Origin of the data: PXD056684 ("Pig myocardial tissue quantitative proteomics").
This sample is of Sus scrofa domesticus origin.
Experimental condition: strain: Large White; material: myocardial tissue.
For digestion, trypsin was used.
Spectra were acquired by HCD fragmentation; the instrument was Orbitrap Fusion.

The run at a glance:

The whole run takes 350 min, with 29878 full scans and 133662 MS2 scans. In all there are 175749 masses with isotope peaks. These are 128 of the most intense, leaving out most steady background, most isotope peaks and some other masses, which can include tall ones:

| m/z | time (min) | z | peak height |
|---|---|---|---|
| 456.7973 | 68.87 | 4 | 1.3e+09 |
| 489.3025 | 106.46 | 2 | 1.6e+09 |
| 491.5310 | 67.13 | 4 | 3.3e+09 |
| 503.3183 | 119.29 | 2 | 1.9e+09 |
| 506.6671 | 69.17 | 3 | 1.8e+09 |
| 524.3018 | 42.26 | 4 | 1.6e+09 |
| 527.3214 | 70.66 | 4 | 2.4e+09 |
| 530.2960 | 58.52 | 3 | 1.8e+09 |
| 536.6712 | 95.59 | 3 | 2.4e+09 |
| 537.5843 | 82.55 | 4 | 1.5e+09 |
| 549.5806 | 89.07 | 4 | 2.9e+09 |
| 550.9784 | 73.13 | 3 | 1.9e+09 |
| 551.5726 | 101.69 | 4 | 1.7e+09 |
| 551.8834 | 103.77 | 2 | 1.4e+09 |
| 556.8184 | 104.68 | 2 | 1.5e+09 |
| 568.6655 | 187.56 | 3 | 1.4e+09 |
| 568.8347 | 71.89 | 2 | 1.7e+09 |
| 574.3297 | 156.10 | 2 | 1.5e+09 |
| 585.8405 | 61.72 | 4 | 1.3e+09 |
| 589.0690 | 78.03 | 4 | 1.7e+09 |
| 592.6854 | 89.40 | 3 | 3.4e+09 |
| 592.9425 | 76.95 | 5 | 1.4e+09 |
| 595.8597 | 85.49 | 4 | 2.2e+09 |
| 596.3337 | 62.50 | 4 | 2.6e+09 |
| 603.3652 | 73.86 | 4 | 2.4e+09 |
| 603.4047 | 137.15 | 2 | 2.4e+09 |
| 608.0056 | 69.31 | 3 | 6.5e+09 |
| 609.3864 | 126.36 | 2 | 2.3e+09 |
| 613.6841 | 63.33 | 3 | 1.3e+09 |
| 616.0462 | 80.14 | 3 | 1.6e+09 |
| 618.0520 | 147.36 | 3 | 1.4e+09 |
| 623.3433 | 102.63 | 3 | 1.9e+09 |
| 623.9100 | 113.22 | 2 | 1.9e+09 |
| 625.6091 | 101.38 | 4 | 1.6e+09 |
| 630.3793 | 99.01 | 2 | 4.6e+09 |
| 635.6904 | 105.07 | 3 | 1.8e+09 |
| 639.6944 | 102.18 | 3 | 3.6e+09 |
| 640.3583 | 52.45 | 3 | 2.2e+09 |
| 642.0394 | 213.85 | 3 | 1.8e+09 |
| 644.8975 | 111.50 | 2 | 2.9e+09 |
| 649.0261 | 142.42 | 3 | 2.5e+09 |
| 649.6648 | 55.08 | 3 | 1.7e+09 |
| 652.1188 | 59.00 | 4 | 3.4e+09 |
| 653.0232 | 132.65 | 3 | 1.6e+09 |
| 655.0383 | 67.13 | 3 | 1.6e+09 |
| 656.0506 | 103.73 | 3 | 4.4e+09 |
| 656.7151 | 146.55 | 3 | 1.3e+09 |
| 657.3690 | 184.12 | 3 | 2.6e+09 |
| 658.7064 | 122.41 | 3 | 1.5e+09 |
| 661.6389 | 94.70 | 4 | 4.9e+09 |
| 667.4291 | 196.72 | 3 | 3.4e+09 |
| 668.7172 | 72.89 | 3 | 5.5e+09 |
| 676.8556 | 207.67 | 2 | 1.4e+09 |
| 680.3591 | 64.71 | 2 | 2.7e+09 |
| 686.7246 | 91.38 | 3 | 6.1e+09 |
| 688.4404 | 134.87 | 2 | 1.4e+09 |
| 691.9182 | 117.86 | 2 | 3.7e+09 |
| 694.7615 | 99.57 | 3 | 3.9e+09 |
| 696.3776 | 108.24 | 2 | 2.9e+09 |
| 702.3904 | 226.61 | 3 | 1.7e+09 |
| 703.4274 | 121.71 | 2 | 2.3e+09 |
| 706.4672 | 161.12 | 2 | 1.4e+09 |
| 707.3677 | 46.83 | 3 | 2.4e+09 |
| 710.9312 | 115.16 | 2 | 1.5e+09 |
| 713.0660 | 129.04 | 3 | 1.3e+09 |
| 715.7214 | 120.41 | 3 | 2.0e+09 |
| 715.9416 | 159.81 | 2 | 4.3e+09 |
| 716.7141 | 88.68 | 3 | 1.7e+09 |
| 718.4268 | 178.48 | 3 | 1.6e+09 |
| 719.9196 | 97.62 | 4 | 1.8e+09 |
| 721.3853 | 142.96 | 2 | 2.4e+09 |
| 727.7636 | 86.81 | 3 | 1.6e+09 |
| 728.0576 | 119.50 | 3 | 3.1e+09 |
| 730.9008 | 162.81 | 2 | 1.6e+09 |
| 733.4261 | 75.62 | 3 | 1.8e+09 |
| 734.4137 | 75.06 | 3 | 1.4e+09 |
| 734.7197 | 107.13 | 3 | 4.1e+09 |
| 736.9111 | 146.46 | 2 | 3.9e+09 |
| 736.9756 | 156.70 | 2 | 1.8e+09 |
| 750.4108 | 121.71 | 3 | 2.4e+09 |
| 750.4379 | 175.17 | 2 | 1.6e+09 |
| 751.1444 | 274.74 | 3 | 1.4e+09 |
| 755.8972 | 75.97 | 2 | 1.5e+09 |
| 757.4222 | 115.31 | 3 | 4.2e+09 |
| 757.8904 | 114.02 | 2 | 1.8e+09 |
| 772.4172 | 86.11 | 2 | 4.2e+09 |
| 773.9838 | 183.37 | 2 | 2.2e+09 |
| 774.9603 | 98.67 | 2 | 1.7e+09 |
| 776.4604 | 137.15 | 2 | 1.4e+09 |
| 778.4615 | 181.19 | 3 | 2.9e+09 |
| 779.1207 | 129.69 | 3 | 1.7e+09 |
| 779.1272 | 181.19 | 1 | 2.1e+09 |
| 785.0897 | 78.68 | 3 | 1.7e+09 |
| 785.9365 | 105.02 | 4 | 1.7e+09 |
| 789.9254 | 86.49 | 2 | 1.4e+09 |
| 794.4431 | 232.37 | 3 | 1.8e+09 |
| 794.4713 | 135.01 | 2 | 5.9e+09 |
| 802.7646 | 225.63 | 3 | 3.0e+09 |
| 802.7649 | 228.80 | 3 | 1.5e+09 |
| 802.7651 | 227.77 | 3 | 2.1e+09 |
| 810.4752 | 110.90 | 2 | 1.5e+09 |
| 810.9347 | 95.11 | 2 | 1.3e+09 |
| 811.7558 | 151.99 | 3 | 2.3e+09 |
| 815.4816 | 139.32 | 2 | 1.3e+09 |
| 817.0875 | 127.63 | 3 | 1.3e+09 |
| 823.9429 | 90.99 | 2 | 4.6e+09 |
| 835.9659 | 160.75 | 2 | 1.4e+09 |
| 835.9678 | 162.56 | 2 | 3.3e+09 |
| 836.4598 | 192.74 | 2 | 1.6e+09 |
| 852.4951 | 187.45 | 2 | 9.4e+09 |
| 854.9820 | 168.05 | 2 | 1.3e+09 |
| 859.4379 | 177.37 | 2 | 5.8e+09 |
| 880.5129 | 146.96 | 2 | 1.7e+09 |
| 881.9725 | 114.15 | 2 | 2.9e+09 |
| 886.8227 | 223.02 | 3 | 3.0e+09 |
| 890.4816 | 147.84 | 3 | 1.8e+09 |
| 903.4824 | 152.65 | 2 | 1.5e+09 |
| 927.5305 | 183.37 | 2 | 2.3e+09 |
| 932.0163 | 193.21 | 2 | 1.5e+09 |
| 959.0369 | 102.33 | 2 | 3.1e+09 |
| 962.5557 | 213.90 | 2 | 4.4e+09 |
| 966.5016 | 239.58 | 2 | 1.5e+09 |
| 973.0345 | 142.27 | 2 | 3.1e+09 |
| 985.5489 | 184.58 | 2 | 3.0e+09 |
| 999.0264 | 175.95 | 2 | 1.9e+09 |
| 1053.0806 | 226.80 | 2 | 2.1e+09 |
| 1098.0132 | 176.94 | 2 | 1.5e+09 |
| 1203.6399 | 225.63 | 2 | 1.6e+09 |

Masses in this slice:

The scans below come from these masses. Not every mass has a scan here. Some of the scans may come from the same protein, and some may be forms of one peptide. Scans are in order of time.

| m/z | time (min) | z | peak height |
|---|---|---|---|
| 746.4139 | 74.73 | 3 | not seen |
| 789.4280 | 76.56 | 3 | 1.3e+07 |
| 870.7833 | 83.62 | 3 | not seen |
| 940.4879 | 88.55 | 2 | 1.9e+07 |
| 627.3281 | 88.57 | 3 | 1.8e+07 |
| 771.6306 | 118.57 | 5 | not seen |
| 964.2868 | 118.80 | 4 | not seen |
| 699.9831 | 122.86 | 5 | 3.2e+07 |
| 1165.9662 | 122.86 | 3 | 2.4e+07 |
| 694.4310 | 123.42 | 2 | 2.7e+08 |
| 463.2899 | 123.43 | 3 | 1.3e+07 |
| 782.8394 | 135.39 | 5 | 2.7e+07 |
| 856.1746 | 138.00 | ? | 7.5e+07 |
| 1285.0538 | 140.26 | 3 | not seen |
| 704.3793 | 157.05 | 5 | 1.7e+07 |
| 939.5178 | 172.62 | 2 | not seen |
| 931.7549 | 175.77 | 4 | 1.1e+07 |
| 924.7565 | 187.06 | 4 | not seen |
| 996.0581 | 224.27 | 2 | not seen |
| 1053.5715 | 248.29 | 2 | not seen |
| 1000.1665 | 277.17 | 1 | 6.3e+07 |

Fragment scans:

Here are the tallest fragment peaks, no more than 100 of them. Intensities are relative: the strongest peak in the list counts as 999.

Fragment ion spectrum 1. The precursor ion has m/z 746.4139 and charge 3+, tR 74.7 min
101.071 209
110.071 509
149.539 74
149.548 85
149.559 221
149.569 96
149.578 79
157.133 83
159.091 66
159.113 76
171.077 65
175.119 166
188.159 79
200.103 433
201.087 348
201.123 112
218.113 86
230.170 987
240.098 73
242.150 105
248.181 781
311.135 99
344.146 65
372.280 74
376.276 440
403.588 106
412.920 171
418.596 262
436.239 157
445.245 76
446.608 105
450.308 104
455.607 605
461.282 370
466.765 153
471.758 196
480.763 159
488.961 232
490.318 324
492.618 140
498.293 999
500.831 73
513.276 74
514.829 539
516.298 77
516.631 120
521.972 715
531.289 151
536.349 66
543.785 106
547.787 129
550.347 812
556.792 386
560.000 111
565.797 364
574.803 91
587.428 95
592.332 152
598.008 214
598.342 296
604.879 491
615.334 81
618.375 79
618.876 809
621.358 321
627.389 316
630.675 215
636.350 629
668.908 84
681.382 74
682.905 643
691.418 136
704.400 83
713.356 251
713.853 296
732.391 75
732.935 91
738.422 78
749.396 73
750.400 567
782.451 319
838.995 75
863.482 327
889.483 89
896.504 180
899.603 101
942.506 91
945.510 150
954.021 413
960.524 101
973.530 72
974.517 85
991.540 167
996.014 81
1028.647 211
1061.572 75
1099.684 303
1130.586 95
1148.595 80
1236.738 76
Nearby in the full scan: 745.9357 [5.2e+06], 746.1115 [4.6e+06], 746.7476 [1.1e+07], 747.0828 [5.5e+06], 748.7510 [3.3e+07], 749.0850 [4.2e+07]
Matches:
1) (+229.16)-K(+229.16)ALQEAHQQALDDLQA, probability 0.99
Annotated peaks: 101.071 Imm-Q, 110.071 Imm-H, 200.103 y2-H2O, 201.087 y2-NH3, 218.113 y2, 230.170 intact tag, 344.146 internal LDD, 450.308 b4²⁺, 514.829 b5²⁺, 550.347 b6²⁺, 587.428 b1, 618.876 b7²⁺, 682.905 b8²⁺, 738.422 b9-NH3²⁺, 782.451 b10²⁺, 838.995 b11²⁺, 896.504 b12²⁺, 899.603 b4, 945.510 b13-NH3²⁺, 954.021 b13²⁺, 1028.647 b5, 1099.684 b6, 1236.738 b7

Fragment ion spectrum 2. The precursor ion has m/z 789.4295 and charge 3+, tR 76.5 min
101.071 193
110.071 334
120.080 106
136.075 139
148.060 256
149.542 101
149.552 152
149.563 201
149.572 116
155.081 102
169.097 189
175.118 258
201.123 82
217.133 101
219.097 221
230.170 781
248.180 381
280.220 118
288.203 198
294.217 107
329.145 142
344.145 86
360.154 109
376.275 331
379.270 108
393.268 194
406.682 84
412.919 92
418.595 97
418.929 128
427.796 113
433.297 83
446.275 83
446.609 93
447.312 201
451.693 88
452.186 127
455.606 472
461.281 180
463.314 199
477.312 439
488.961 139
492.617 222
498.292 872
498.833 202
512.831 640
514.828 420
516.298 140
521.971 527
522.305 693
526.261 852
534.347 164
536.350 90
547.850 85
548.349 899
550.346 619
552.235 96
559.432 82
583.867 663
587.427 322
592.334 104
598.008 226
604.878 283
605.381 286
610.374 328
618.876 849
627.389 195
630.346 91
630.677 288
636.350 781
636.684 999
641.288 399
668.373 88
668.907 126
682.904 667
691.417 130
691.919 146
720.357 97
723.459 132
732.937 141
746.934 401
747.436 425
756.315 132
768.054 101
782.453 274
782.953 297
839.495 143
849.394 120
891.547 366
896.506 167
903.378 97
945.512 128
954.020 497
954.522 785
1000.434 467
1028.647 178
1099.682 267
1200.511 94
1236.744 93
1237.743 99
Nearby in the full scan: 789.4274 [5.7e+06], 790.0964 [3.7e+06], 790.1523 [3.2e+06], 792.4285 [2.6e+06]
Relative to scan 1, this peptide measures about 129.05 Da heavier. Shared peaks include that scan's b6, b6²⁺, b7, b7²⁺, b8²⁺, b10²⁺, b12²⁺ and b13²⁺.
Matches:
1) (+229.16)-K(+229.16)ALQEAHQQALDDLQAE, probability 0.99
Annotated peaks: 101.071 Imm-Q, 110.071 Imm-H, 148.060 y1, 219.097 y2, 230.170 intact tag, 294.217 b1²⁺, 329.145 y3-H2O, 344.145 internal LDD, 514.828 b5²⁺, 550.346 b6²⁺, 559.432 a1, 587.427 b1, 618.876 b7²⁺, 682.904 b8²⁺, 746.934 b9²⁺, 747.436 b9²⁺ 13C, 782.453 b10²⁺, 782.953 b10²⁺ 13C, 896.506 b12²⁺, 945.512 b13-NH3²⁺, 954.020 b13²⁺, 954.522 b13²⁺ 13C, 1028.647 b5, 1099.682 b6, 1236.744 b7, 1237.743 b7 13C

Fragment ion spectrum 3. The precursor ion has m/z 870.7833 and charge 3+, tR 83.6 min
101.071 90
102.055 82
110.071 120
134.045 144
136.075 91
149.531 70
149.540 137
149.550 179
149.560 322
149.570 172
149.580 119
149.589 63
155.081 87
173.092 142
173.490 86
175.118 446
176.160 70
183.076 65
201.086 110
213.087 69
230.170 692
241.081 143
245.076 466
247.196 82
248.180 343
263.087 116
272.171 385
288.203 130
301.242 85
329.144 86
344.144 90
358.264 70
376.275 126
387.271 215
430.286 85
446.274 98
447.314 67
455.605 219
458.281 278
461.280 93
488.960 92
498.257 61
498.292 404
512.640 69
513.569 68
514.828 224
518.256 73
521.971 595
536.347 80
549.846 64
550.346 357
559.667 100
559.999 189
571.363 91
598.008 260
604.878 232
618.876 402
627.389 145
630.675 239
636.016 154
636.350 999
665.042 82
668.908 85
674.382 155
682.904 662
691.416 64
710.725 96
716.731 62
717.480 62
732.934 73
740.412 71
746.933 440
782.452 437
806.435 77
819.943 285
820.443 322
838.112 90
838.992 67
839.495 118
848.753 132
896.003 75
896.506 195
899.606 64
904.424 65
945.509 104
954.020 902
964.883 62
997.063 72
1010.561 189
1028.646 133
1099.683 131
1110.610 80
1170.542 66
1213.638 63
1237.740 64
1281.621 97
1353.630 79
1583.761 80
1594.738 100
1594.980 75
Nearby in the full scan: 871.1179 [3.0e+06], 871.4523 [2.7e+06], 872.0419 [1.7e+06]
Against scan 2, this peptide measures about 244.06 Da heavier. The peaks in common include that scan's b6, b6²⁺, b7²⁺, b8²⁺, b9²⁺, b10²⁺, b12²⁺ and b13²⁺.
Matches:
1) (+229.16)-K(+229.16)ALQEAHQQALDDLQAEED, probability 0.99
Annotated peaks: 101.071 Imm-Q, 102.055 Imm-E, 110.071 Imm-H, 134.045 y1, 230.170 intact tag, 245.076 y2-H2O, 263.087 y2, 329.144 internal QEA, 344.144 internal LDD, 514.828 b5²⁺, 550.346 b6²⁺, 618.876 b7²⁺, 682.904 b8²⁺, 746.933 b9²⁺, 782.452 b10²⁺, 838.992 b11²⁺, 839.495 b11²⁺ 13C, 896.506 b12²⁺, 899.606 b4, 945.509 b13-NH3²⁺, 954.020 b13²⁺, 1010.561 b14²⁺, 1028.646 b5, 1099.683 b6

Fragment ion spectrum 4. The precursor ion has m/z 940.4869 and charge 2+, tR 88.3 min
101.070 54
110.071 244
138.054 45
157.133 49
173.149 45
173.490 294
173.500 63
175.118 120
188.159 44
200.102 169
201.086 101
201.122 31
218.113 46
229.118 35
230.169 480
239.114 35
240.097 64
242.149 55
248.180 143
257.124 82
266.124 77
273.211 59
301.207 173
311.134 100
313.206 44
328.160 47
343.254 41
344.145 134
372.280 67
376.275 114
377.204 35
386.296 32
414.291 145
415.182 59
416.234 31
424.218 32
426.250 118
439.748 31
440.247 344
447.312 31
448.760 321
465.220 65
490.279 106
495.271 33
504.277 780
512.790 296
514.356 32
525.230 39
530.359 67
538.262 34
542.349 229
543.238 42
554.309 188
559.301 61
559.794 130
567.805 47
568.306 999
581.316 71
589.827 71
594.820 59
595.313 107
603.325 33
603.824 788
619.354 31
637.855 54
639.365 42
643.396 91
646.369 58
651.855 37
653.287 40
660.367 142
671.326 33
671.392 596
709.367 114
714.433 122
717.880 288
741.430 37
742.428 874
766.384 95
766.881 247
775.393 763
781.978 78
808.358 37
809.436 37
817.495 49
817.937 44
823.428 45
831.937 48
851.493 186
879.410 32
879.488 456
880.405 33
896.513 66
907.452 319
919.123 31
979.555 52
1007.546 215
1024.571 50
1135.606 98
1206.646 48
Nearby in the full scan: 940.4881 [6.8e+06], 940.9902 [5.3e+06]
Compared with scan 1, the neutral mass is about 357.26 Da lighter. Recurring here: scan 1's y2. Shifted by that mass, divided by the ion's charge: scan 1's b4 to 542.349 (b3 here), b5 to 671.392 (b4 here), b6 to 742.428 (b5 here), b7 to 879.488 (b6 here), b8²⁺ to 504.277 (b7²⁺ here).
Matches:
1) (+229.16)-ALQEAHQQALDDLQA, probability 0.99
Annotated peaks: 101.070 Imm-Q, 110.071 Imm-H, 200.102 y2-H2O, 201.086 y2-NH3, 201.122 internal LD-CO, 218.113 y2, 229.118 internal LD, 230.169 intact tag, 242.149 internal LQ, 257.124 internal QQ, 266.124 internal HQ, 273.211 a1, 301.207 b1, 328.160 internal QQA, 344.145 internal LDD, 386.296 a2, 414.291 b2, 415.182 internal ALDD, 465.220 internal AHQQ, 495.271 b7-H2O²⁺, 504.277 b7²⁺, 514.356 a3, 542.349 b3, 543.238 y5-H2O, 559.301 b8-H2O²⁺, 559.794 b8-NH3²⁺, 568.306 b8²⁺, 594.820 b9-H2O²⁺, 595.313 b9-NH3²⁺, 603.824 b9²⁺, 643.396 a4, 651.855 b10-NH3²⁺, 660.367 b10²⁺, 671.392 b4, 709.367 b11-NH3²⁺, 714.433 a5, 717.880 b11²⁺, 742.428 b5, 766.384 b12-H2O²⁺, 766.881 b12-NH3²⁺, 775.393 b12²⁺, 823.428 b13-NH3²⁺, 831.937 b13²⁺, 851.493 a6, 879.488 b6, 979.555 a7, 1007.546 b7, 1135.606 b8, 1206.646 b9

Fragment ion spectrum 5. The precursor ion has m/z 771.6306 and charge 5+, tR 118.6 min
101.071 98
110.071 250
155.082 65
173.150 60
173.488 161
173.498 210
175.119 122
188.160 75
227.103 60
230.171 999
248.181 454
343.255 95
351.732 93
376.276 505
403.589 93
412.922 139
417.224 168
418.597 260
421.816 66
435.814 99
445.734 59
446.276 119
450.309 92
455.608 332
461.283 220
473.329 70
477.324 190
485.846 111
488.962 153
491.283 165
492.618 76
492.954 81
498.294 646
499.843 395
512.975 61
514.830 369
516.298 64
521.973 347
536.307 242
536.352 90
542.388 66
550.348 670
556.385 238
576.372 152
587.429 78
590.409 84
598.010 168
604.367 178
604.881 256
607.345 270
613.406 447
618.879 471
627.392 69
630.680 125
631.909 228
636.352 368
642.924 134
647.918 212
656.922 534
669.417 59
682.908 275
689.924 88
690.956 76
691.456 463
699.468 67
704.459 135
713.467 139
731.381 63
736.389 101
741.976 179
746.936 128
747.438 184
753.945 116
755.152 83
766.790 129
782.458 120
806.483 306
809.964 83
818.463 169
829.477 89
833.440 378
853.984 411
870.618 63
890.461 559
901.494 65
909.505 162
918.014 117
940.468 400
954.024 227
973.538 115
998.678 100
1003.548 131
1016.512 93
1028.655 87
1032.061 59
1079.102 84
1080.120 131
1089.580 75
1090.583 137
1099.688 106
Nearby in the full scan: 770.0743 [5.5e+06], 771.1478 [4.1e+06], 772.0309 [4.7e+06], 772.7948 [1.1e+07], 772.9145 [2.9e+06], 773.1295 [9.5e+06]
Relative to scan 3, the neutral mass is about 1243.79 Da heavier. Shared peaks include scan 3's b5²⁺, b6, b6²⁺, b7²⁺, b8²⁺, b9²⁺, b10²⁺ and b13²⁺.
Matches:
1) (+229.16)-K(+229.16)ALQEAHQQALDDLQAEEDK(+229.16)VN(+0.98)TLTK(+229.16), probability 0.99
Annotated peaks: 101.071 Imm-Q, 110.071 Imm-H, 230.171 intact tag, 376.276 y1, 412.922 b7³⁺, 450.309 b4²⁺, 455.608 b8³⁺, 477.324 y2, 498.294 b9³⁺, 514.830 b5²⁺, 521.973 b10³⁺, 550.348 b6²⁺, 587.429 b1, 590.409 y3, 598.010 b12³⁺, 618.879 b7²⁺, 631.909 y7²⁺, 636.352 b13³⁺, 682.908 b8²⁺, 691.456 y4, 731.381 internal EEDK(+229.16), 746.936 b9²⁺, 747.438 b9²⁺ 13C, 753.945 y9²⁺, 782.458 b10²⁺, 806.483 y5, 818.463 y10²⁺, 853.984 y11²⁺, 909.505 y12-NH3²⁺, 918.014 y12²⁺, 954.024 b13²⁺, 1028.655 b5, 1032.061 y14²⁺, 1089.580 y15²⁺, 1099.688 b6

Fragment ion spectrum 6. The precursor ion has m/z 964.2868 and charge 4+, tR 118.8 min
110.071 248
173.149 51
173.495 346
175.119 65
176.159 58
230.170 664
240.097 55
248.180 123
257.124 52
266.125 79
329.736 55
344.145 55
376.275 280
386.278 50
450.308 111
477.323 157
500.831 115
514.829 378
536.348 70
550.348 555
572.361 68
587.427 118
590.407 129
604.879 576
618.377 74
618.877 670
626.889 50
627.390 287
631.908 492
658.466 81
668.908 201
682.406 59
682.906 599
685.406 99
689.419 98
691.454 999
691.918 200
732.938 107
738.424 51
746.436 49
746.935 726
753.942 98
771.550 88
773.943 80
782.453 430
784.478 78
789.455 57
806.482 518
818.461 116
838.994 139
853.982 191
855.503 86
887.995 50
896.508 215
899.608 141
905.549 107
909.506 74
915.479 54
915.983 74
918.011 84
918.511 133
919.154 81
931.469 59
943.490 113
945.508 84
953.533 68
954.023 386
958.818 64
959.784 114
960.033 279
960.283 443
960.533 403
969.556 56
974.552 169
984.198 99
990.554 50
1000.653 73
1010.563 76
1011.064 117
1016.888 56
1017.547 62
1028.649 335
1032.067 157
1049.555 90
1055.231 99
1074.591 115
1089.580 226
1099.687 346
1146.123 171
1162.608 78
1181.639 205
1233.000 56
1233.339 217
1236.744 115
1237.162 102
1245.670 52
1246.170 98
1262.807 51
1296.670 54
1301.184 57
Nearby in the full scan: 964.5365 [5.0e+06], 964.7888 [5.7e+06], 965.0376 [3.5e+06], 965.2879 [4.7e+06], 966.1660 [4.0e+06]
The same neutral mass as scan 5, at another charge and at about the same time. Shared peaks include scan 5's y5, y7²⁺, y9²⁺, y10²⁺, y11²⁺, y12²⁺, y14²⁺ and y15²⁺.
Matches:
1) (+229.16)-K(+229.16)ALQEAHQQALDDLQAEEDK(+229.16)VN(+0.98)TLTK(+229.16), probability 0.99
Annotated peaks: 110.071 Imm-H, 230.170 intact tag, 257.124 internal QQ, 266.125 internal HQ, 329.736 b2²⁺, 344.145 internal LDD, 376.275 y1, 386.278 b3²⁺, 450.308 b4²⁺, 477.323 y2, 514.829 b5²⁺, 550.348 b6²⁺, 572.361 internal DK(+229.16)V, 587.427 b1, 590.407 y3, 618.877 b7²⁺, 631.908 y7²⁺, 658.466 b2, 682.906 b8²⁺, 689.419 y8²⁺, 691.454 y4, 738.424 b9-NH3²⁺, 746.935 b9²⁺, 753.942 y9²⁺, 771.550 b3, 773.943 b10-NH3²⁺, 782.453 b10²⁺, 789.455 y5-NH3, 806.482 y5, 818.461 y10²⁺, 838.994 b11²⁺, 853.982 y11²⁺, 887.995 b12-NH3²⁺, 896.508 b12²⁺, 899.608 b4, 905.549 y6, 909.506 y12-NH3²⁺, 918.011 y12²⁺, 918.511 y12²⁺ 13C, 919.154 y20³⁺, 945.508 b13-NH3²⁺, 954.023 b13²⁺, 959.784 precursor-H2O⁴⁺, 960.033 precursor-NH3⁴⁺, 960.283 precursor-NH3⁴⁺ 13C, 960.533 precursor-NH3⁴⁺ 13C2, 974.552 y13²⁺, 1000.653 a5, 1010.563 b14²⁺, 1011.064 b14²⁺ 13C, 1016.888 b21³⁺, 1028.649 b5, 1032.067 y14²⁺, 1055.231 b22³⁺, 1074.591 b15²⁺, 1089.580 y15²⁺, 1099.687 b6, 1146.123 y16²⁺, 1181.639 y17²⁺, 1236.744 b7, 1237.162 y18-NH3²⁺, 1245.670 y18²⁺, 1246.170 y18²⁺ 13C, 1262.807 y7, 1296.670 b19²⁺, 1301.184 y19-NH3²⁺

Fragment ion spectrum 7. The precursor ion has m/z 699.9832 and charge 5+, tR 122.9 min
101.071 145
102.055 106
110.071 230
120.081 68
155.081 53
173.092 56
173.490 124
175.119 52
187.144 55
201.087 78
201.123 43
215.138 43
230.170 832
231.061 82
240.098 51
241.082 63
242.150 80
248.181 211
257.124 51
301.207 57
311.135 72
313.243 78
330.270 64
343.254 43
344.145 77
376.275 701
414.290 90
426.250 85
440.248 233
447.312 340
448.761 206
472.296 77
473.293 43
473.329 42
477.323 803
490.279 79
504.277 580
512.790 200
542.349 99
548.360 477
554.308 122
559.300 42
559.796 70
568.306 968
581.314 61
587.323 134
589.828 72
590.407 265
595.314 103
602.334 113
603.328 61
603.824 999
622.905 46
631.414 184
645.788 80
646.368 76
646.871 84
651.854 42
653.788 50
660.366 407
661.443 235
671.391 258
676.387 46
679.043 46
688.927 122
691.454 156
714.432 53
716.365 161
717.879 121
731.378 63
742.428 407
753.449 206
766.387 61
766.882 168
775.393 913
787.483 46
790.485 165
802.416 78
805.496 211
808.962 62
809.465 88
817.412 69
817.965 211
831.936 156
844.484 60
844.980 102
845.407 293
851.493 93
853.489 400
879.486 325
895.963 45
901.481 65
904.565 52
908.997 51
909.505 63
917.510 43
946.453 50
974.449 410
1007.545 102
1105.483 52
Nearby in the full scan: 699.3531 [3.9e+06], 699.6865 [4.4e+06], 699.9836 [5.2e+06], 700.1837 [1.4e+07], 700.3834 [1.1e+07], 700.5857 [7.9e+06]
Compared with scan 4, this peptide measures about 1615.92 Da heavier. The peaks in common include that scan's b7, b7²⁺, b8²⁺, b9²⁺, b10²⁺, b11²⁺, b12²⁺ and b13²⁺.
Matches:
1) (+229.16)-ALQEAHQQALDDLQAEEDK(+229.16)VNTLTK(+229.16), probability 0.99
Annotated peaks: 101.071 Imm-Q, 102.055 Imm-E, 110.071 Imm-H, 173.092 internal EA-CO, 187.144 internal TL-CO, 201.087 internal EA, 215.138 internal TL, 230.170 intact tag, 231.061 internal DD, 242.150 internal LQ, 257.124 internal QQ, 301.207 b1, 344.145 internal LDD, 376.275 y1, 414.290 b2, 440.248 b6²⁺, 473.293 internal DK(+229.16), 477.323 y2, 504.277 b7²⁺, 542.349 b3, 559.300 b8-H2O²⁺, 559.796 b8-NH3²⁺, 568.306 b8²⁺, 590.407 y3, 595.314 b9-NH3²⁺, 602.334 internal EDK(+229.16), 603.824 b9²⁺, 622.905 y7-NH3²⁺, 631.414 y7²⁺, 651.854 b10-NH3²⁺, 660.366 b10²⁺, 671.391 b4, 688.927 y8²⁺, 691.454 y4, 714.432 a5, 717.879 b11²⁺, 731.378 internal EEDK(+229.16), 742.428 b5, 753.449 y9²⁺, 766.387 b12-H2O²⁺, 766.882 b12-NH3²⁺, 775.393 b12²⁺, 787.483 y5-H2O, 805.496 y5, 808.962 y10-H2O²⁺, 809.465 y10-NH3²⁺, 817.965 y10²⁺, 831.936 b13²⁺, 844.484 y11-H2O²⁺, 844.980 y11-NH3²⁺, 851.493 a6, 853.489 y11²⁺, 879.486 b6, 895.963 b14²⁺, 904.565 y6, 908.997 y12-NH3²⁺, 909.505 y12-NH3²⁺ 13C, 917.510 y12²⁺, 1007.545 b7
Likely interfering peptide: (+229.16)-LEDEEEM(+15.99)NAELTAK(+229.16), 3+, precursor 699.35. Ions: 447.312 y2, 472.296 b2, 548.360 y3, 587.323 b3, 661.443 y4, 716.365 b4, 790.485 y5, 845.407 b5, 974.449 b6

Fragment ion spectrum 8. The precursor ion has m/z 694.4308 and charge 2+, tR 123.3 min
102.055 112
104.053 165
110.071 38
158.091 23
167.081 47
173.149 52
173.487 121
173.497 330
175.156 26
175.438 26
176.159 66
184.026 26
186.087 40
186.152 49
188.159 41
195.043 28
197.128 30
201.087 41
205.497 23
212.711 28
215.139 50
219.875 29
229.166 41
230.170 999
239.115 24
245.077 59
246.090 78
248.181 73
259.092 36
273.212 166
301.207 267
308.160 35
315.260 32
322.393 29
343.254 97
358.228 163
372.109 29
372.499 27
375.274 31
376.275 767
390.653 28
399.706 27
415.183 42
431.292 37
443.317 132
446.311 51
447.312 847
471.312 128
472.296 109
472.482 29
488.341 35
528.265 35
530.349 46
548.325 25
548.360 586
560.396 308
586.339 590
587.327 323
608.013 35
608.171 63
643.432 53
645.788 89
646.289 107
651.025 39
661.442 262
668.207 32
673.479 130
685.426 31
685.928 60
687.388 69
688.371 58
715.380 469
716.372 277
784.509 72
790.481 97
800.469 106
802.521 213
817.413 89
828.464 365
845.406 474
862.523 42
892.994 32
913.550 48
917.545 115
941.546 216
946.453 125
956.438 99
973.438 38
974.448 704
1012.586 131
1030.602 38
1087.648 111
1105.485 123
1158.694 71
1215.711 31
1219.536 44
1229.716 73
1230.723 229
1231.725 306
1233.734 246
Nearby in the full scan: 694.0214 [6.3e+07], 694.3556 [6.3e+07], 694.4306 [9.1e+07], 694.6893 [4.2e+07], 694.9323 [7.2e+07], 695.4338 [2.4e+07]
Matches:
1) (+229.16)-AGLDEIIAK(+229.16), probability 0.99
Annotated peaks: 102.055 Imm-E, 230.170 intact tag, 273.212 a1, 301.207 b1, 358.228 b2, 376.275 y1, 415.183 internal GLDE, 443.317 a3, 447.312 y2, 471.312 b3, 560.396 y3, 586.339 b4, 673.479 y4, 685.426 precursor-H2O²⁺, 687.388 a5, 715.380 b5, 784.509 y5-H2O, 800.469 a6, 802.521 y5, 828.464 b6, 913.550 a7, 917.545 y6, 941.546 b7, 1012.586 b8, 1087.648 y8

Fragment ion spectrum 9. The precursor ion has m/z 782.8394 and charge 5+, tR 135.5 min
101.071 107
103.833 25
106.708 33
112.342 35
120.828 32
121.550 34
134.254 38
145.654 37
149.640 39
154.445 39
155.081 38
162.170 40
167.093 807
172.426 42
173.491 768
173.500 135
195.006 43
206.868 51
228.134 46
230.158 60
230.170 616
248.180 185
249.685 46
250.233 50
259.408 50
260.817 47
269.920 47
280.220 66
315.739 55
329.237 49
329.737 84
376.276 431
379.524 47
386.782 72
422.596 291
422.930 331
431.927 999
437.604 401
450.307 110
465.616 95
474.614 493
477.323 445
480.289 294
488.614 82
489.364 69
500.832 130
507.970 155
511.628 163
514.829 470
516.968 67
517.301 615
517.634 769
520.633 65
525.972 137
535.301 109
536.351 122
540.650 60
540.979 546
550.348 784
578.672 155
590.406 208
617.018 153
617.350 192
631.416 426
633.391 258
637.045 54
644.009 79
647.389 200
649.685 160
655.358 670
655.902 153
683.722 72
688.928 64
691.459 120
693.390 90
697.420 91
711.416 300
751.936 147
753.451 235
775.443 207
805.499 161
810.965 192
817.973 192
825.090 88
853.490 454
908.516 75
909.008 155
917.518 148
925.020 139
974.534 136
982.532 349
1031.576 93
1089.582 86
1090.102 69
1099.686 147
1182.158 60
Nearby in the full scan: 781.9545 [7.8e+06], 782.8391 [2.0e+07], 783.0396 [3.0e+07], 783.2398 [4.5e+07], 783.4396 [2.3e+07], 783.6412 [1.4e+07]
Compared with scan 6, this peptide measures about 56.04 Da heavier. The peaks in common include that scan's b4²⁺, b5²⁺, b6, b6²⁺, y1, y2, y3 and y4.
Matches:
1) (+229.16)-K(+229.16)ALQEAH(+57.02)QQALDDLQAEEDK(+229.16)VNTLTK(+229.16), probability 0.90
Annotated peaks: 101.071 Imm-Q, 230.158 y2-H2O²⁺, 230.170 intact tag, 329.737 b2²⁺, 376.276 y1, 431.927 b7³⁺, 450.307 b4²⁺, 474.614 b8³⁺, 477.323 y2, 514.829 b5²⁺, 517.301 b9³⁺, 517.634 b9³⁺ 13C, 540.979 b10³⁺, 550.348 b6²⁺, 578.672 b11³⁺, 590.406 y3, 617.018 b12³⁺, 617.350 b12³⁺ 13C, 631.416 y7²⁺, 647.389 b7²⁺, 655.358 b13³⁺, 688.928 y8²⁺, 691.459 y4, 711.416 b8²⁺, 753.451 y9²⁺, 775.443 b9²⁺, 805.499 y5, 810.965 b10²⁺, 817.973 y10²⁺, 853.490 y11²⁺, 908.516 y12-H2O²⁺, 909.008 y12-NH3²⁺, 917.518 y12²⁺, 925.020 b12²⁺, 982.532 b13²⁺, 1031.576 y14²⁺, 1099.686 b6

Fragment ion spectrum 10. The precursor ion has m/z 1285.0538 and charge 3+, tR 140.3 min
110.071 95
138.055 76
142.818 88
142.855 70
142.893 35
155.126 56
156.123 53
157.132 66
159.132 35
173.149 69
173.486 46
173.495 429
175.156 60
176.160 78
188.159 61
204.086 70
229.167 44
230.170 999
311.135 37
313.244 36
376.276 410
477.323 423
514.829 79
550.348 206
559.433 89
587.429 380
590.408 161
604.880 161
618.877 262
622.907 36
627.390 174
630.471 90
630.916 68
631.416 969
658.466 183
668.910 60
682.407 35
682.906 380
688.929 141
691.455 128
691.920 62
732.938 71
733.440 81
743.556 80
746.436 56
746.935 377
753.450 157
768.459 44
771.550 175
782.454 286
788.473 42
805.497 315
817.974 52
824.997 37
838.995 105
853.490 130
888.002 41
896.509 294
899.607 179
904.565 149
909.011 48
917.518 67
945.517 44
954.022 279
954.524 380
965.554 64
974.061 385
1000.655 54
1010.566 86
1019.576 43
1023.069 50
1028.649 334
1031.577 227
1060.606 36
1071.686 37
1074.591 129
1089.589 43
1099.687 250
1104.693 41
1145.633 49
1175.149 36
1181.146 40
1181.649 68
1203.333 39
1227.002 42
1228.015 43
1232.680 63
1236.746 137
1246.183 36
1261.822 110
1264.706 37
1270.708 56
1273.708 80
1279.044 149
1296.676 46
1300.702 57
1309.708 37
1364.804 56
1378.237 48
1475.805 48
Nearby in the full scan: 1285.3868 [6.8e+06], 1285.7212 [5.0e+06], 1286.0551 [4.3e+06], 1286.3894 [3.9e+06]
Against scan 9, this peptide measures about 57.02 Da lighter. Shared peaks include scan 9's y5, y7²⁺, y8²⁺, y9²⁺, y10²⁺, y11²⁺, y12²⁺ and y14²⁺. Shifted by that mass, divided by the ion's charge: scan 9's b7²⁺ to 618.877, b8²⁺ to 682.906, b9²⁺ to 746.935, b10²⁺ to 782.454, b12²⁺ to 896.509.
Matches:
1) (+229.16)-K(+229.16)ALQEAHQQALDDLQAEEDK(+229.16)VNTLTK(+229.16), probability 0.99
Annotated peaks: 110.071 Imm-H, 230.170 intact tag, 376.276 y1, 477.323 y2, 514.829 b5²⁺, 550.348 b6²⁺, 559.433 a1, 587.429 b1, 590.408 y3, 618.877 b7²⁺, 622.907 y7-NH3²⁺, 630.471 a2, 631.416 y7²⁺, 658.466 b2, 682.906 b8²⁺, 688.929 y8²⁺, 691.455 y4, 743.556 a3, 746.935 b9²⁺, 753.450 y9²⁺, 771.550 b3, 782.454 b10²⁺, 788.473 y5-NH3, 805.497 y5, 817.974 y10²⁺, 838.995 b11²⁺, 853.490 y11²⁺, 888.002 b12-NH3²⁺, 896.509 b12²⁺, 899.607 b4, 904.565 y6, 909.011 y12-NH3²⁺, 917.518 y12²⁺, 945.517 b13-NH3²⁺, 954.022 b13²⁺, 954.524 b13²⁺ 13C, 965.554 y13-NH3²⁺, 974.061 y13²⁺, 1000.655 a5, 1010.566 b14²⁺, 1023.069 y14-NH3²⁺, 1028.649 b5, 1031.577 y14²⁺, 1071.686 a6, 1074.591 b15²⁺, 1099.687 b6, 1145.633 y16²⁺, 1181.146 y17²⁺, 1181.649 y17²⁺ 13C, 1236.746 b7, 1261.822 y7, 1279.044 precursor-H2O³⁺, 1296.676 b19²⁺, 1300.702 y19-NH3²⁺, 1364.804 b8

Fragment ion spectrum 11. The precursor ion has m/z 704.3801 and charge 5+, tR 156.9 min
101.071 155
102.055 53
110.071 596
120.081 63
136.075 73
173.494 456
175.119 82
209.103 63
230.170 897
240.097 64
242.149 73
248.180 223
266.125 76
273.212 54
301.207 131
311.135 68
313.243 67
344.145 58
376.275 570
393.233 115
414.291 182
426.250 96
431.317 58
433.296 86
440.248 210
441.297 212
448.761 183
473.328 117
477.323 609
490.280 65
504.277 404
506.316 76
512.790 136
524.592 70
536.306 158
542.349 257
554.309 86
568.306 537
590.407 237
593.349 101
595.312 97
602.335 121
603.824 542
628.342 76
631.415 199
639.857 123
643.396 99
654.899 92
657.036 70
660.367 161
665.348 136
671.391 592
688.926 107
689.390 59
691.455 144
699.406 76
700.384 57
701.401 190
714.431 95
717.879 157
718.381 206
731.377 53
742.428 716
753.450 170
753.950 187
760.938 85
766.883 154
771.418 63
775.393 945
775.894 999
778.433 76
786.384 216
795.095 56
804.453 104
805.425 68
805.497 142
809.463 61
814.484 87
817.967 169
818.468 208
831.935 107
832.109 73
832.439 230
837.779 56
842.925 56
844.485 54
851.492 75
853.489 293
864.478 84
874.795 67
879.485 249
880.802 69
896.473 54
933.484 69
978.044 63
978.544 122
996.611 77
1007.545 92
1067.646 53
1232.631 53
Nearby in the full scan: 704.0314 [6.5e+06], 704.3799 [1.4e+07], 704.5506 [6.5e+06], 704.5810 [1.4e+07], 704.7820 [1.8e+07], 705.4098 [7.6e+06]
Against scan 7, this peptide measures about 21.98 Da heavier. The peaks in common include scan 7's y3, y4, y5, y7²⁺, y8²⁺, y9²⁺, y10²⁺ and y11²⁺. Shifted by that mass, divided by the ion's charge: scan 7's b12²⁺ to 786.384, b13²⁺ to 842.925.
Matches:
1) (+229.16)-ALQEAHQQALDDLQAEEDK(+229.16)VNTLTK(+229.16) plus a sodium ion in place of a proton (+21.982 Da), site not determined, probability 0.90
Annotated peaks: 101.071 Imm-Q, 102.055 Imm-E, 110.071 Imm-H, 209.103 internal AH, 230.170 intact tag, 242.149 internal LQ, 266.125 internal HQ, 273.212 a1, 301.207 b1, 376.275 y1, 414.291 b2, 440.248 b6²⁺, 477.323 y2, 504.277 b7²⁺, 542.349 b3, 568.306 b8²⁺, 590.407 y3, 595.312 b9-NH3²⁺, 602.335 internal EDK(+229.16), 603.824 b9²⁺, 631.415 y7²⁺, 643.396 a4, 660.367 b10²⁺, 671.391 b4, 688.926 y8²⁺, 691.455 y4, 701.401 internal EDK(+229.16)V, 714.431 a5, 717.879 b11²⁺, 718.381 b11²⁺ 13C, 731.377 internal EEDK(+229.16), 742.428 b5, 753.450 y9²⁺, 753.950 y9²⁺ 13C, 771.418 y16³⁺, 786.384 b12²⁺, 795.095 y17³⁺, 805.497 y5, 809.463 y10-NH3²⁺, 817.967 y10²⁺, 818.468 y10²⁺ 13C, 837.779 y18³⁺, 842.925 b13²⁺, 844.485 y11-H2O²⁺, 851.492 a6, 853.489 y11²⁺, 879.485 b6, 1007.545 b7

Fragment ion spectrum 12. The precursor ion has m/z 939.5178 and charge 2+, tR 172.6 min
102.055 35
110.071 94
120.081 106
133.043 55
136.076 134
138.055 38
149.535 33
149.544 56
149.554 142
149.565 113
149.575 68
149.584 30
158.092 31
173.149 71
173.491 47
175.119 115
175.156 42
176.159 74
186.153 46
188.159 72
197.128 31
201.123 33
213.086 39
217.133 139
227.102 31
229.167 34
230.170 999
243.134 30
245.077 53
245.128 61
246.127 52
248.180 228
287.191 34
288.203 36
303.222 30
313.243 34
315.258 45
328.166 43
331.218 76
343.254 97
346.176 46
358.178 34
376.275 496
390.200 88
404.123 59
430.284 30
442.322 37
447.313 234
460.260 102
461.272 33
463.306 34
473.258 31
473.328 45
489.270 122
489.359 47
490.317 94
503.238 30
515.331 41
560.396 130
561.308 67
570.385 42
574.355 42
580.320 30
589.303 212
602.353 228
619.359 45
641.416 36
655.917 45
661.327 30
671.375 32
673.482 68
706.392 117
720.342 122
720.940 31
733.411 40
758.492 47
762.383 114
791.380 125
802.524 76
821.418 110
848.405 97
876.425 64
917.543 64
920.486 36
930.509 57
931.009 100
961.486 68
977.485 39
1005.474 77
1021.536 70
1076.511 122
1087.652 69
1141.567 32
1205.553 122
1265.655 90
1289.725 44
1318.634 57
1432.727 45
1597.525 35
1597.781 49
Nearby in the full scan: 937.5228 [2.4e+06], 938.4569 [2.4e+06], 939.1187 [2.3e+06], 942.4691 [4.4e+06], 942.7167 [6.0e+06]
Compared with scan 8, this peptide measures about 490.17 Da heavier. Shared peaks include that scan's y1, y2, y3, y4, y5, y6 and y8. Shifted by that mass: that scan's b1 to 791.380 (b5 here), b2 to 848.405 (b6 here), b3 to 961.486 (b7 here), b4 to 1076.511 (b8 here), b5 to 1205.553 (b9 here).
Matches:
1) (+229.16)-TEEMAGLDEIIAK(+229.16), probability 0.99
Annotated peaks: 102.055 Imm-E, 230.170 intact tag, 303.222 a1, 331.218 b1, 376.275 y1, 430.284 y2-NH3, 447.313 y2, 460.260 b2, 560.396 y3, 561.308 a3, 589.303 b3, 673.482 y4, 720.342 b4, 791.380 b5, 802.524 y5, 848.405 b6, 917.543 y6, 930.509 precursor-H2O²⁺, 931.009 precursor-NH3²⁺, 961.486 b7, 1076.511 b8, 1087.652 y8, 1205.553 b9, 1289.725 y10, 1318.634 b10

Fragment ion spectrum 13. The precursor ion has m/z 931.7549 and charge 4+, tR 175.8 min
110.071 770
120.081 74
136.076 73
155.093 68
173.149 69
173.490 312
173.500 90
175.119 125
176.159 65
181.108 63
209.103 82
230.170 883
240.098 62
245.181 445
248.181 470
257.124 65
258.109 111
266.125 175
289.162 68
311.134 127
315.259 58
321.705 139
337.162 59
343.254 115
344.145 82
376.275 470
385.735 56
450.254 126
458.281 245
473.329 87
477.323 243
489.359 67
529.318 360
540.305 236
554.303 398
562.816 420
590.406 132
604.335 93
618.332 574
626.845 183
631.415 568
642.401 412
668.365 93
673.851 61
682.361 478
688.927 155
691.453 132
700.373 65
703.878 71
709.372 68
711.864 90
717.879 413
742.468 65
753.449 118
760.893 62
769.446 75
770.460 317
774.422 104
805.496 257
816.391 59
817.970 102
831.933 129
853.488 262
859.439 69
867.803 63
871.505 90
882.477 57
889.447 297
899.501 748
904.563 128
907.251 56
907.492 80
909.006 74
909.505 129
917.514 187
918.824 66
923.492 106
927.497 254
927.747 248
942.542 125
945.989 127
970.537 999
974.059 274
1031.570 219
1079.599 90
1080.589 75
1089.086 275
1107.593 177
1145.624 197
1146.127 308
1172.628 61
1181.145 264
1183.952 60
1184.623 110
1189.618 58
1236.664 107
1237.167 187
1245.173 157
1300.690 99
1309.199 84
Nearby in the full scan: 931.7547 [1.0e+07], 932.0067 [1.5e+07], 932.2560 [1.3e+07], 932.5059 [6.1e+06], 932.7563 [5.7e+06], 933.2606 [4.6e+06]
Compared with scan 10, this peptide measures about 129.15 Da lighter. Recurring here: scan 10's y9²⁺, y10²⁺, y11²⁺, y12²⁺, y13²⁺, y14²⁺, y16²⁺ and y17²⁺. Shifted by that mass: scan 10's b1 to 458.281, b2 to 529.318, b3 to 642.401, b4 to 770.460, b5 to 899.501.
Matches:
1) (+229.16)-K(+100.02)ALQEAHQQALDDLQAEEDK(+229.16)VNTLTK(+229.16), probability 0.90
Annotated peaks: 110.071 Imm-H, 181.108 internal AH-CO, 209.103 internal AH, 230.170 intact tag, 240.098 internal QE-H2O, 257.124 internal QQ, 258.109 internal QE, 266.125 internal HQ, 321.705 b3²⁺, 337.162 internal AHQ, 344.145 internal LDD, 376.275 y1, 385.735 b4²⁺, 450.254 b5²⁺, 458.281 b1, 477.323 y2, 529.318 b2, 554.303 b7²⁺, 590.406 y3, 618.332 b8²⁺, 631.415 y7²⁺, 642.401 b3, 673.851 b9-NH3²⁺, 682.361 b9²⁺, 688.927 y8²⁺, 691.453 y4, 709.372 b10-NH3²⁺, 717.879 b10²⁺, 742.468 a4, 753.449 y9²⁺, 770.460 b4, 774.422 b11²⁺, 805.496 y5, 817.970 y10²⁺, 831.933 b12²⁺, 853.488 y11²⁺, 871.505 a5, 882.477 b5-NH3, 889.447 b13²⁺, 899.501 b5, 904.563 y6, 909.006 y12-NH3²⁺, 909.505 y12-NH3²⁺ 13C, 917.514 y12²⁺, 918.824 y20³⁺, 927.497 precursor-NH3⁴⁺, 927.747 precursor-NH3⁴⁺ 13C, 942.542 a6, 945.989 b14²⁺, 970.537 b6, 974.059 y13²⁺, 1031.570 y14²⁺, 1079.599 a7, 1089.086 y15²⁺, 1107.593 b7, 1145.624 y16²⁺, 1146.127 y16²⁺ 13C, 1172.628 y17-NH3²⁺, 1181.145 y17²⁺, 1236.664 y18-NH3²⁺, 1237.167 y18-NH3²⁺ 13C, 1245.173 y18²⁺, 1300.690 y19-NH3²⁺, 1309.199 y19²⁺

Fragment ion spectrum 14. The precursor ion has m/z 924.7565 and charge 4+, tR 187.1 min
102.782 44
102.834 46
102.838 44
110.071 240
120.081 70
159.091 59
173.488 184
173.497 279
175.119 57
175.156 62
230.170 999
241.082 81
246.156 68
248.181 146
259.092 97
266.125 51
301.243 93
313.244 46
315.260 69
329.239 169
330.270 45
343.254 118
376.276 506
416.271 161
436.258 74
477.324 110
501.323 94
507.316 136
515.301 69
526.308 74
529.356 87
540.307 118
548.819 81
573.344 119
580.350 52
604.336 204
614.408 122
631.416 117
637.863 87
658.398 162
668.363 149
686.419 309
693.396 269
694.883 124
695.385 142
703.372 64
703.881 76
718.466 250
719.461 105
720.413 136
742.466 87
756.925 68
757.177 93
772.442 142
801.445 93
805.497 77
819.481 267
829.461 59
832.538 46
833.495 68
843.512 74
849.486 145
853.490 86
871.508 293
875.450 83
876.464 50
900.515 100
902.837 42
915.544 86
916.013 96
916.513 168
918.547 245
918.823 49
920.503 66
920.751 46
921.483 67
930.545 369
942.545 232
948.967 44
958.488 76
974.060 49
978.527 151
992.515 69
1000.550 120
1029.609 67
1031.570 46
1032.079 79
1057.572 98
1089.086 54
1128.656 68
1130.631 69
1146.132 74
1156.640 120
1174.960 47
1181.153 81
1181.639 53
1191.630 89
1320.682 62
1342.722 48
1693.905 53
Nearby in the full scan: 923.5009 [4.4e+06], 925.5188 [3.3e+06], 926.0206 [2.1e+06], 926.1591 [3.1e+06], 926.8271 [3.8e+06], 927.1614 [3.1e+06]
Against scan 10, the neutral mass is about 157.14 Da lighter. The peaks in common include scan 10's y1, y2, y5, y7²⁺, y11²⁺, y13²⁺, y14²⁺ and y17²⁺. Shifted by that mass, divided by the ion's charge: scan 10's b2 to 501.323, b3 to 614.408, b4 to 742.466, b5 to 871.508, b5²⁺ to 436.258.
Matches:
1) (+229.16)-K(+72.02)ALQEAHQQALDDLQAEEDK(+229.16)VNTLTK(+229.16), probability 0.75
Annotated peaks: 110.071 Imm-H, 230.170 intact tag, 376.276 y1, 436.258 b5²⁺, 477.324 y2, 501.323 b2, 540.307 b7²⁺, 604.336 b8²⁺, 614.408 b3, 631.416 y7²⁺, 668.363 b9²⁺, 694.883 b10-H2O²⁺, 695.385 b10-H2O²⁺ 13C, 703.881 b10²⁺, 742.466 b4, 805.497 y5, 843.512 a5, 853.490 y11²⁺, 871.508 b5, 875.450 b13²⁺, 918.823 y20³⁺, 920.503 precursor-NH3⁴⁺, 920.751 precursor-NH3⁴⁺ 13C, 942.545 b6, 974.060 y13²⁺, 1031.570 y14²⁺, 1032.079 y14²⁺ 13C, 1089.086 y15²⁺, 1181.153 y17²⁺

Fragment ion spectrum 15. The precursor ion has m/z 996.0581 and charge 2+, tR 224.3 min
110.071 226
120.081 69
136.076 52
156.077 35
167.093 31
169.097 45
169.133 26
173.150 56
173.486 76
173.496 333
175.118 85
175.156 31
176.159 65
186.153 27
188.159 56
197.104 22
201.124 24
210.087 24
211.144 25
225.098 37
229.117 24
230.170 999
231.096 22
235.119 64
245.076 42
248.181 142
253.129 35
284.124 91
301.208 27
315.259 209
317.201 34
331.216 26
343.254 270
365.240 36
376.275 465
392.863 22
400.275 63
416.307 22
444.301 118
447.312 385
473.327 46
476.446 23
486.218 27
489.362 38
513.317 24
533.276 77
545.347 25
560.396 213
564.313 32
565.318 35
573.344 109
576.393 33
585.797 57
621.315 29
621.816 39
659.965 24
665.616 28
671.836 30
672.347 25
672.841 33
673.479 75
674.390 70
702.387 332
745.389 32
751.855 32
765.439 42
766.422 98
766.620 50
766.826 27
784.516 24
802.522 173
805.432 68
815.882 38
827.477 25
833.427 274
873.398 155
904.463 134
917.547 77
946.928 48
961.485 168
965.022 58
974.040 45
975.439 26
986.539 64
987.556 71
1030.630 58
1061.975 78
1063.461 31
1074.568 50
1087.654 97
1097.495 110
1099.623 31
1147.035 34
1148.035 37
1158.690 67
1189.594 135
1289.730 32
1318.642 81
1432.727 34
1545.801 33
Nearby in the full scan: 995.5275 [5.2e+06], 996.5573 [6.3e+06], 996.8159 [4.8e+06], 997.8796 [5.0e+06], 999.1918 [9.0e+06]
Relative to scan 12, this peptide measures about 113.08 Da heavier. The peaks in common include scan 12's y1, y2, y3, y4, y5, y6, y8 and y10. Moved by the same mass: that scan's b1 to 444.301 (b2 here), b2 to 573.344 (b3 here), b3 to 702.387 (b4 here), b4 to 833.427 (b5 here), b5 to 904.463 (b6 here).
Matches:
1) (+229.16)-LTEEMAGLDEIIAK(+229.16), probability 0.99
Annotated peaks: 201.124 internal LD-CO, 229.117 internal LD, 230.170 intact tag, 231.096 internal TE, 245.076 internal DE, 315.259 a1, 343.254 b1, 376.275 y1, 416.307 a2, 444.301 b2, 447.312 y2, 545.347 a3, 560.396 y3, 573.344 b3, 673.479 y4, 674.390 a4, 702.387 b4, 784.516 y5-H2O, 802.522 y5, 805.432 a5, 833.427 b5, 904.463 b6, 917.547 y6, 961.485 b7, 1030.630 y7, 1074.568 b8, 1087.654 y8, 1158.690 y9, 1189.594 b9, 1289.730 y10, 1318.642 b10

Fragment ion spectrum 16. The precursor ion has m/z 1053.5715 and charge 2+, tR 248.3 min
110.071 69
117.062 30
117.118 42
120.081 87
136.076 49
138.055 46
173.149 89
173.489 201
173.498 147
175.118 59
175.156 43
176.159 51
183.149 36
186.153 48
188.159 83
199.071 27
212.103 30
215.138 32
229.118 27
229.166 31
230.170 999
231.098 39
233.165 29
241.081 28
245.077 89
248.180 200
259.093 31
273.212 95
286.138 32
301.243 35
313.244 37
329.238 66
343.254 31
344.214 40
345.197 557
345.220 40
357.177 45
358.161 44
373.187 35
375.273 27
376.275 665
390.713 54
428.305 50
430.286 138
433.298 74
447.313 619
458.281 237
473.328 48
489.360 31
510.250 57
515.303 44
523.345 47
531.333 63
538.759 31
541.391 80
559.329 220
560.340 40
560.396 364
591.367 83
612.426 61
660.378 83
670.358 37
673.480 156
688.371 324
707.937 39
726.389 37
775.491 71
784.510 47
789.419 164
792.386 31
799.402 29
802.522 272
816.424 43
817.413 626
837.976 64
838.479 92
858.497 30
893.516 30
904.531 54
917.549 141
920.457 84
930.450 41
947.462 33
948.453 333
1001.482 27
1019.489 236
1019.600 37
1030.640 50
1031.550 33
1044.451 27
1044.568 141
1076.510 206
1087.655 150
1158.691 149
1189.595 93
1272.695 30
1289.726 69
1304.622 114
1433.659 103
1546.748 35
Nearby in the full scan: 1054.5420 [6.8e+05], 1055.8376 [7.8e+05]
Against scan 15, the neutral mass is about 115.03 Da heavier. Shared peaks include scan 15's y3, y4, y5, y6, y7, y8, y9 and y10. Moved by the same mass: that scan's b1 to 458.281 (b2 here), b2 to 559.329 (b3 here), b3 to 688.371 (b4 here), b4 to 817.413 (b5 here), b5 to 948.453 (b6 here).
Matches:
1) (+229.16)-N(+0.98)LTEEMAGLDEIIAK(+229.16), probability 0.99
Annotated peaks: 215.138 internal LT, 229.118 internal LD, 230.170 intact tag, 231.098 internal TE, 241.081 internal EE-H2O, 245.077 internal DE, 259.093 internal EE, 286.138 internal GLD, 345.197 b1, 357.177 internal AGLD, 358.161 internal LDE, 373.187 internal MAGL, 376.275 y1, 430.286 a2, 447.313 y2, 458.281 b2, 531.333 a3, 559.329 b3, 560.396 y3, 660.378 a4, 670.358 b4-H2O, 673.480 y4, 688.371 b4, 784.510 y5-H2O, 789.419 a5, 799.402 b5-H2O, 802.522 y5, 816.424 y13-NH3²⁺, 817.413 b5, 917.549 y6, 920.457 a6, 930.450 b6-H2O, 948.453 b6, 1001.482 b7-H2O, 1019.489 b7, 1030.640 y7, 1044.568 precursor-H2O²⁺, 1076.510 b8, 1087.655 y8, 1158.691 y9, 1189.595 b9, 1272.695 y10-NH3, 1289.726 y10, 1304.622 b10, 1433.659 b11, 1546.748 b12

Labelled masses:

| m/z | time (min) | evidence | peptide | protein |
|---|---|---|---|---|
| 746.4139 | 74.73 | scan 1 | (+229.16)-K(+229.16)ALQEAHQQALDDLQA | MYH7 |
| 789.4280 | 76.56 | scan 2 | (+229.16)-K(+229.16)ALQEAHQQALDDLQAE | MYH7 |
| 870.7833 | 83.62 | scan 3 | (+229.16)-K(+229.16)ALQEAHQQALDDLQAEED | MYH7 |
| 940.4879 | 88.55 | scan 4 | (+229.16)-ALQEAHQQALDDLQA | MYH7 |
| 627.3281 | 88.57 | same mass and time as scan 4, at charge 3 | (+229.16)-ALQEAHQQALDDLQA | MYH7 |
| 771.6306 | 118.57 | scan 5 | (+229.16)-K(+229.16)ALQEAHQQALDDLQAEEDK(+229.16)VN(+0.98)TLTK(+229.16) | MYH7 |
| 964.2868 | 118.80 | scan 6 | (+229.16)-K(+229.16)ALQEAHQQALDDLQAEEDK(+229.16)VN(+0.98)TLTK(+229.16) | MYH7 |
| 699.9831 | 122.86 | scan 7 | (+229.16)-ALQEAHQQALDDLQAEEDK(+229.16)VNTLTK(+229.16) | MYH7 |
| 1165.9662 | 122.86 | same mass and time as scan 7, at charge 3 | (+229.16)-ALQEAHQQALDDLQAEEDK(+229.16)VNTLTK(+229.16) | MYH7 |
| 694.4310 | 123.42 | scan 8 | (+229.16)-AGLDEIIAK(+229.16) | MYH7 |
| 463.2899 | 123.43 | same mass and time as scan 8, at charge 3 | (+229.16)-AGLDEIIAK(+229.16) | MYH7 |
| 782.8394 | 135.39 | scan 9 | (+229.16)-K(+229.16)ALQEAH(+57.02)QQALDDLQAEEDK(+229.16)VNTLTK(+229.16) | MYH7 |
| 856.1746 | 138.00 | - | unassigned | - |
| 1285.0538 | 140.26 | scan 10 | (+229.16)-K(+229.16)ALQEAHQQALDDLQAEEDK(+229.16)VNTLTK(+229.16) | MYH7 |
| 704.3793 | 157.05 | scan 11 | (+229.16)-ALQEAHQQALDDLQAEEDK(+229.16)VNTLTK(+229.16) + a sodium ion in place of a proton (+21.982 Da) (site open) | MYH7 |
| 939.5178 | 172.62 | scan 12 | (+229.16)-TEEMAGLDEIIAK(+229.16) | MYH7 |
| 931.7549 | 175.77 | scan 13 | (+229.16)-K(+100.02)ALQEAHQQALDDLQAEEDK(+229.16)VNTLTK(+229.16) | MYH7 |
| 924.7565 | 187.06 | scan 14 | (+229.16)-K(+72.02)ALQEAHQQALDDLQAEEDK(+229.16)VNTLTK(+229.16) (uncertain) | MYH7, if the peptide is right |
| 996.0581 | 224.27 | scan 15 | (+229.16)-LTEEMAGLDEIIAK(+229.16) | MYH7 |
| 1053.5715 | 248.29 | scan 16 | (+229.16)-N(+0.98)LTEEMAGLDEIIAK(+229.16) | MYH7 |
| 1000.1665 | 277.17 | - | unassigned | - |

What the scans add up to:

- Scans 1, 2, 3, 4, 5, 6, 7, 8, 9, 10, 11, 12, 13, 15 and 16: 10 peptides of Myosin-7 (MYH7, P79293). These scans cover residues 977-991 and 997-1022 of its 1935 residues. Scan 14 may belong here too.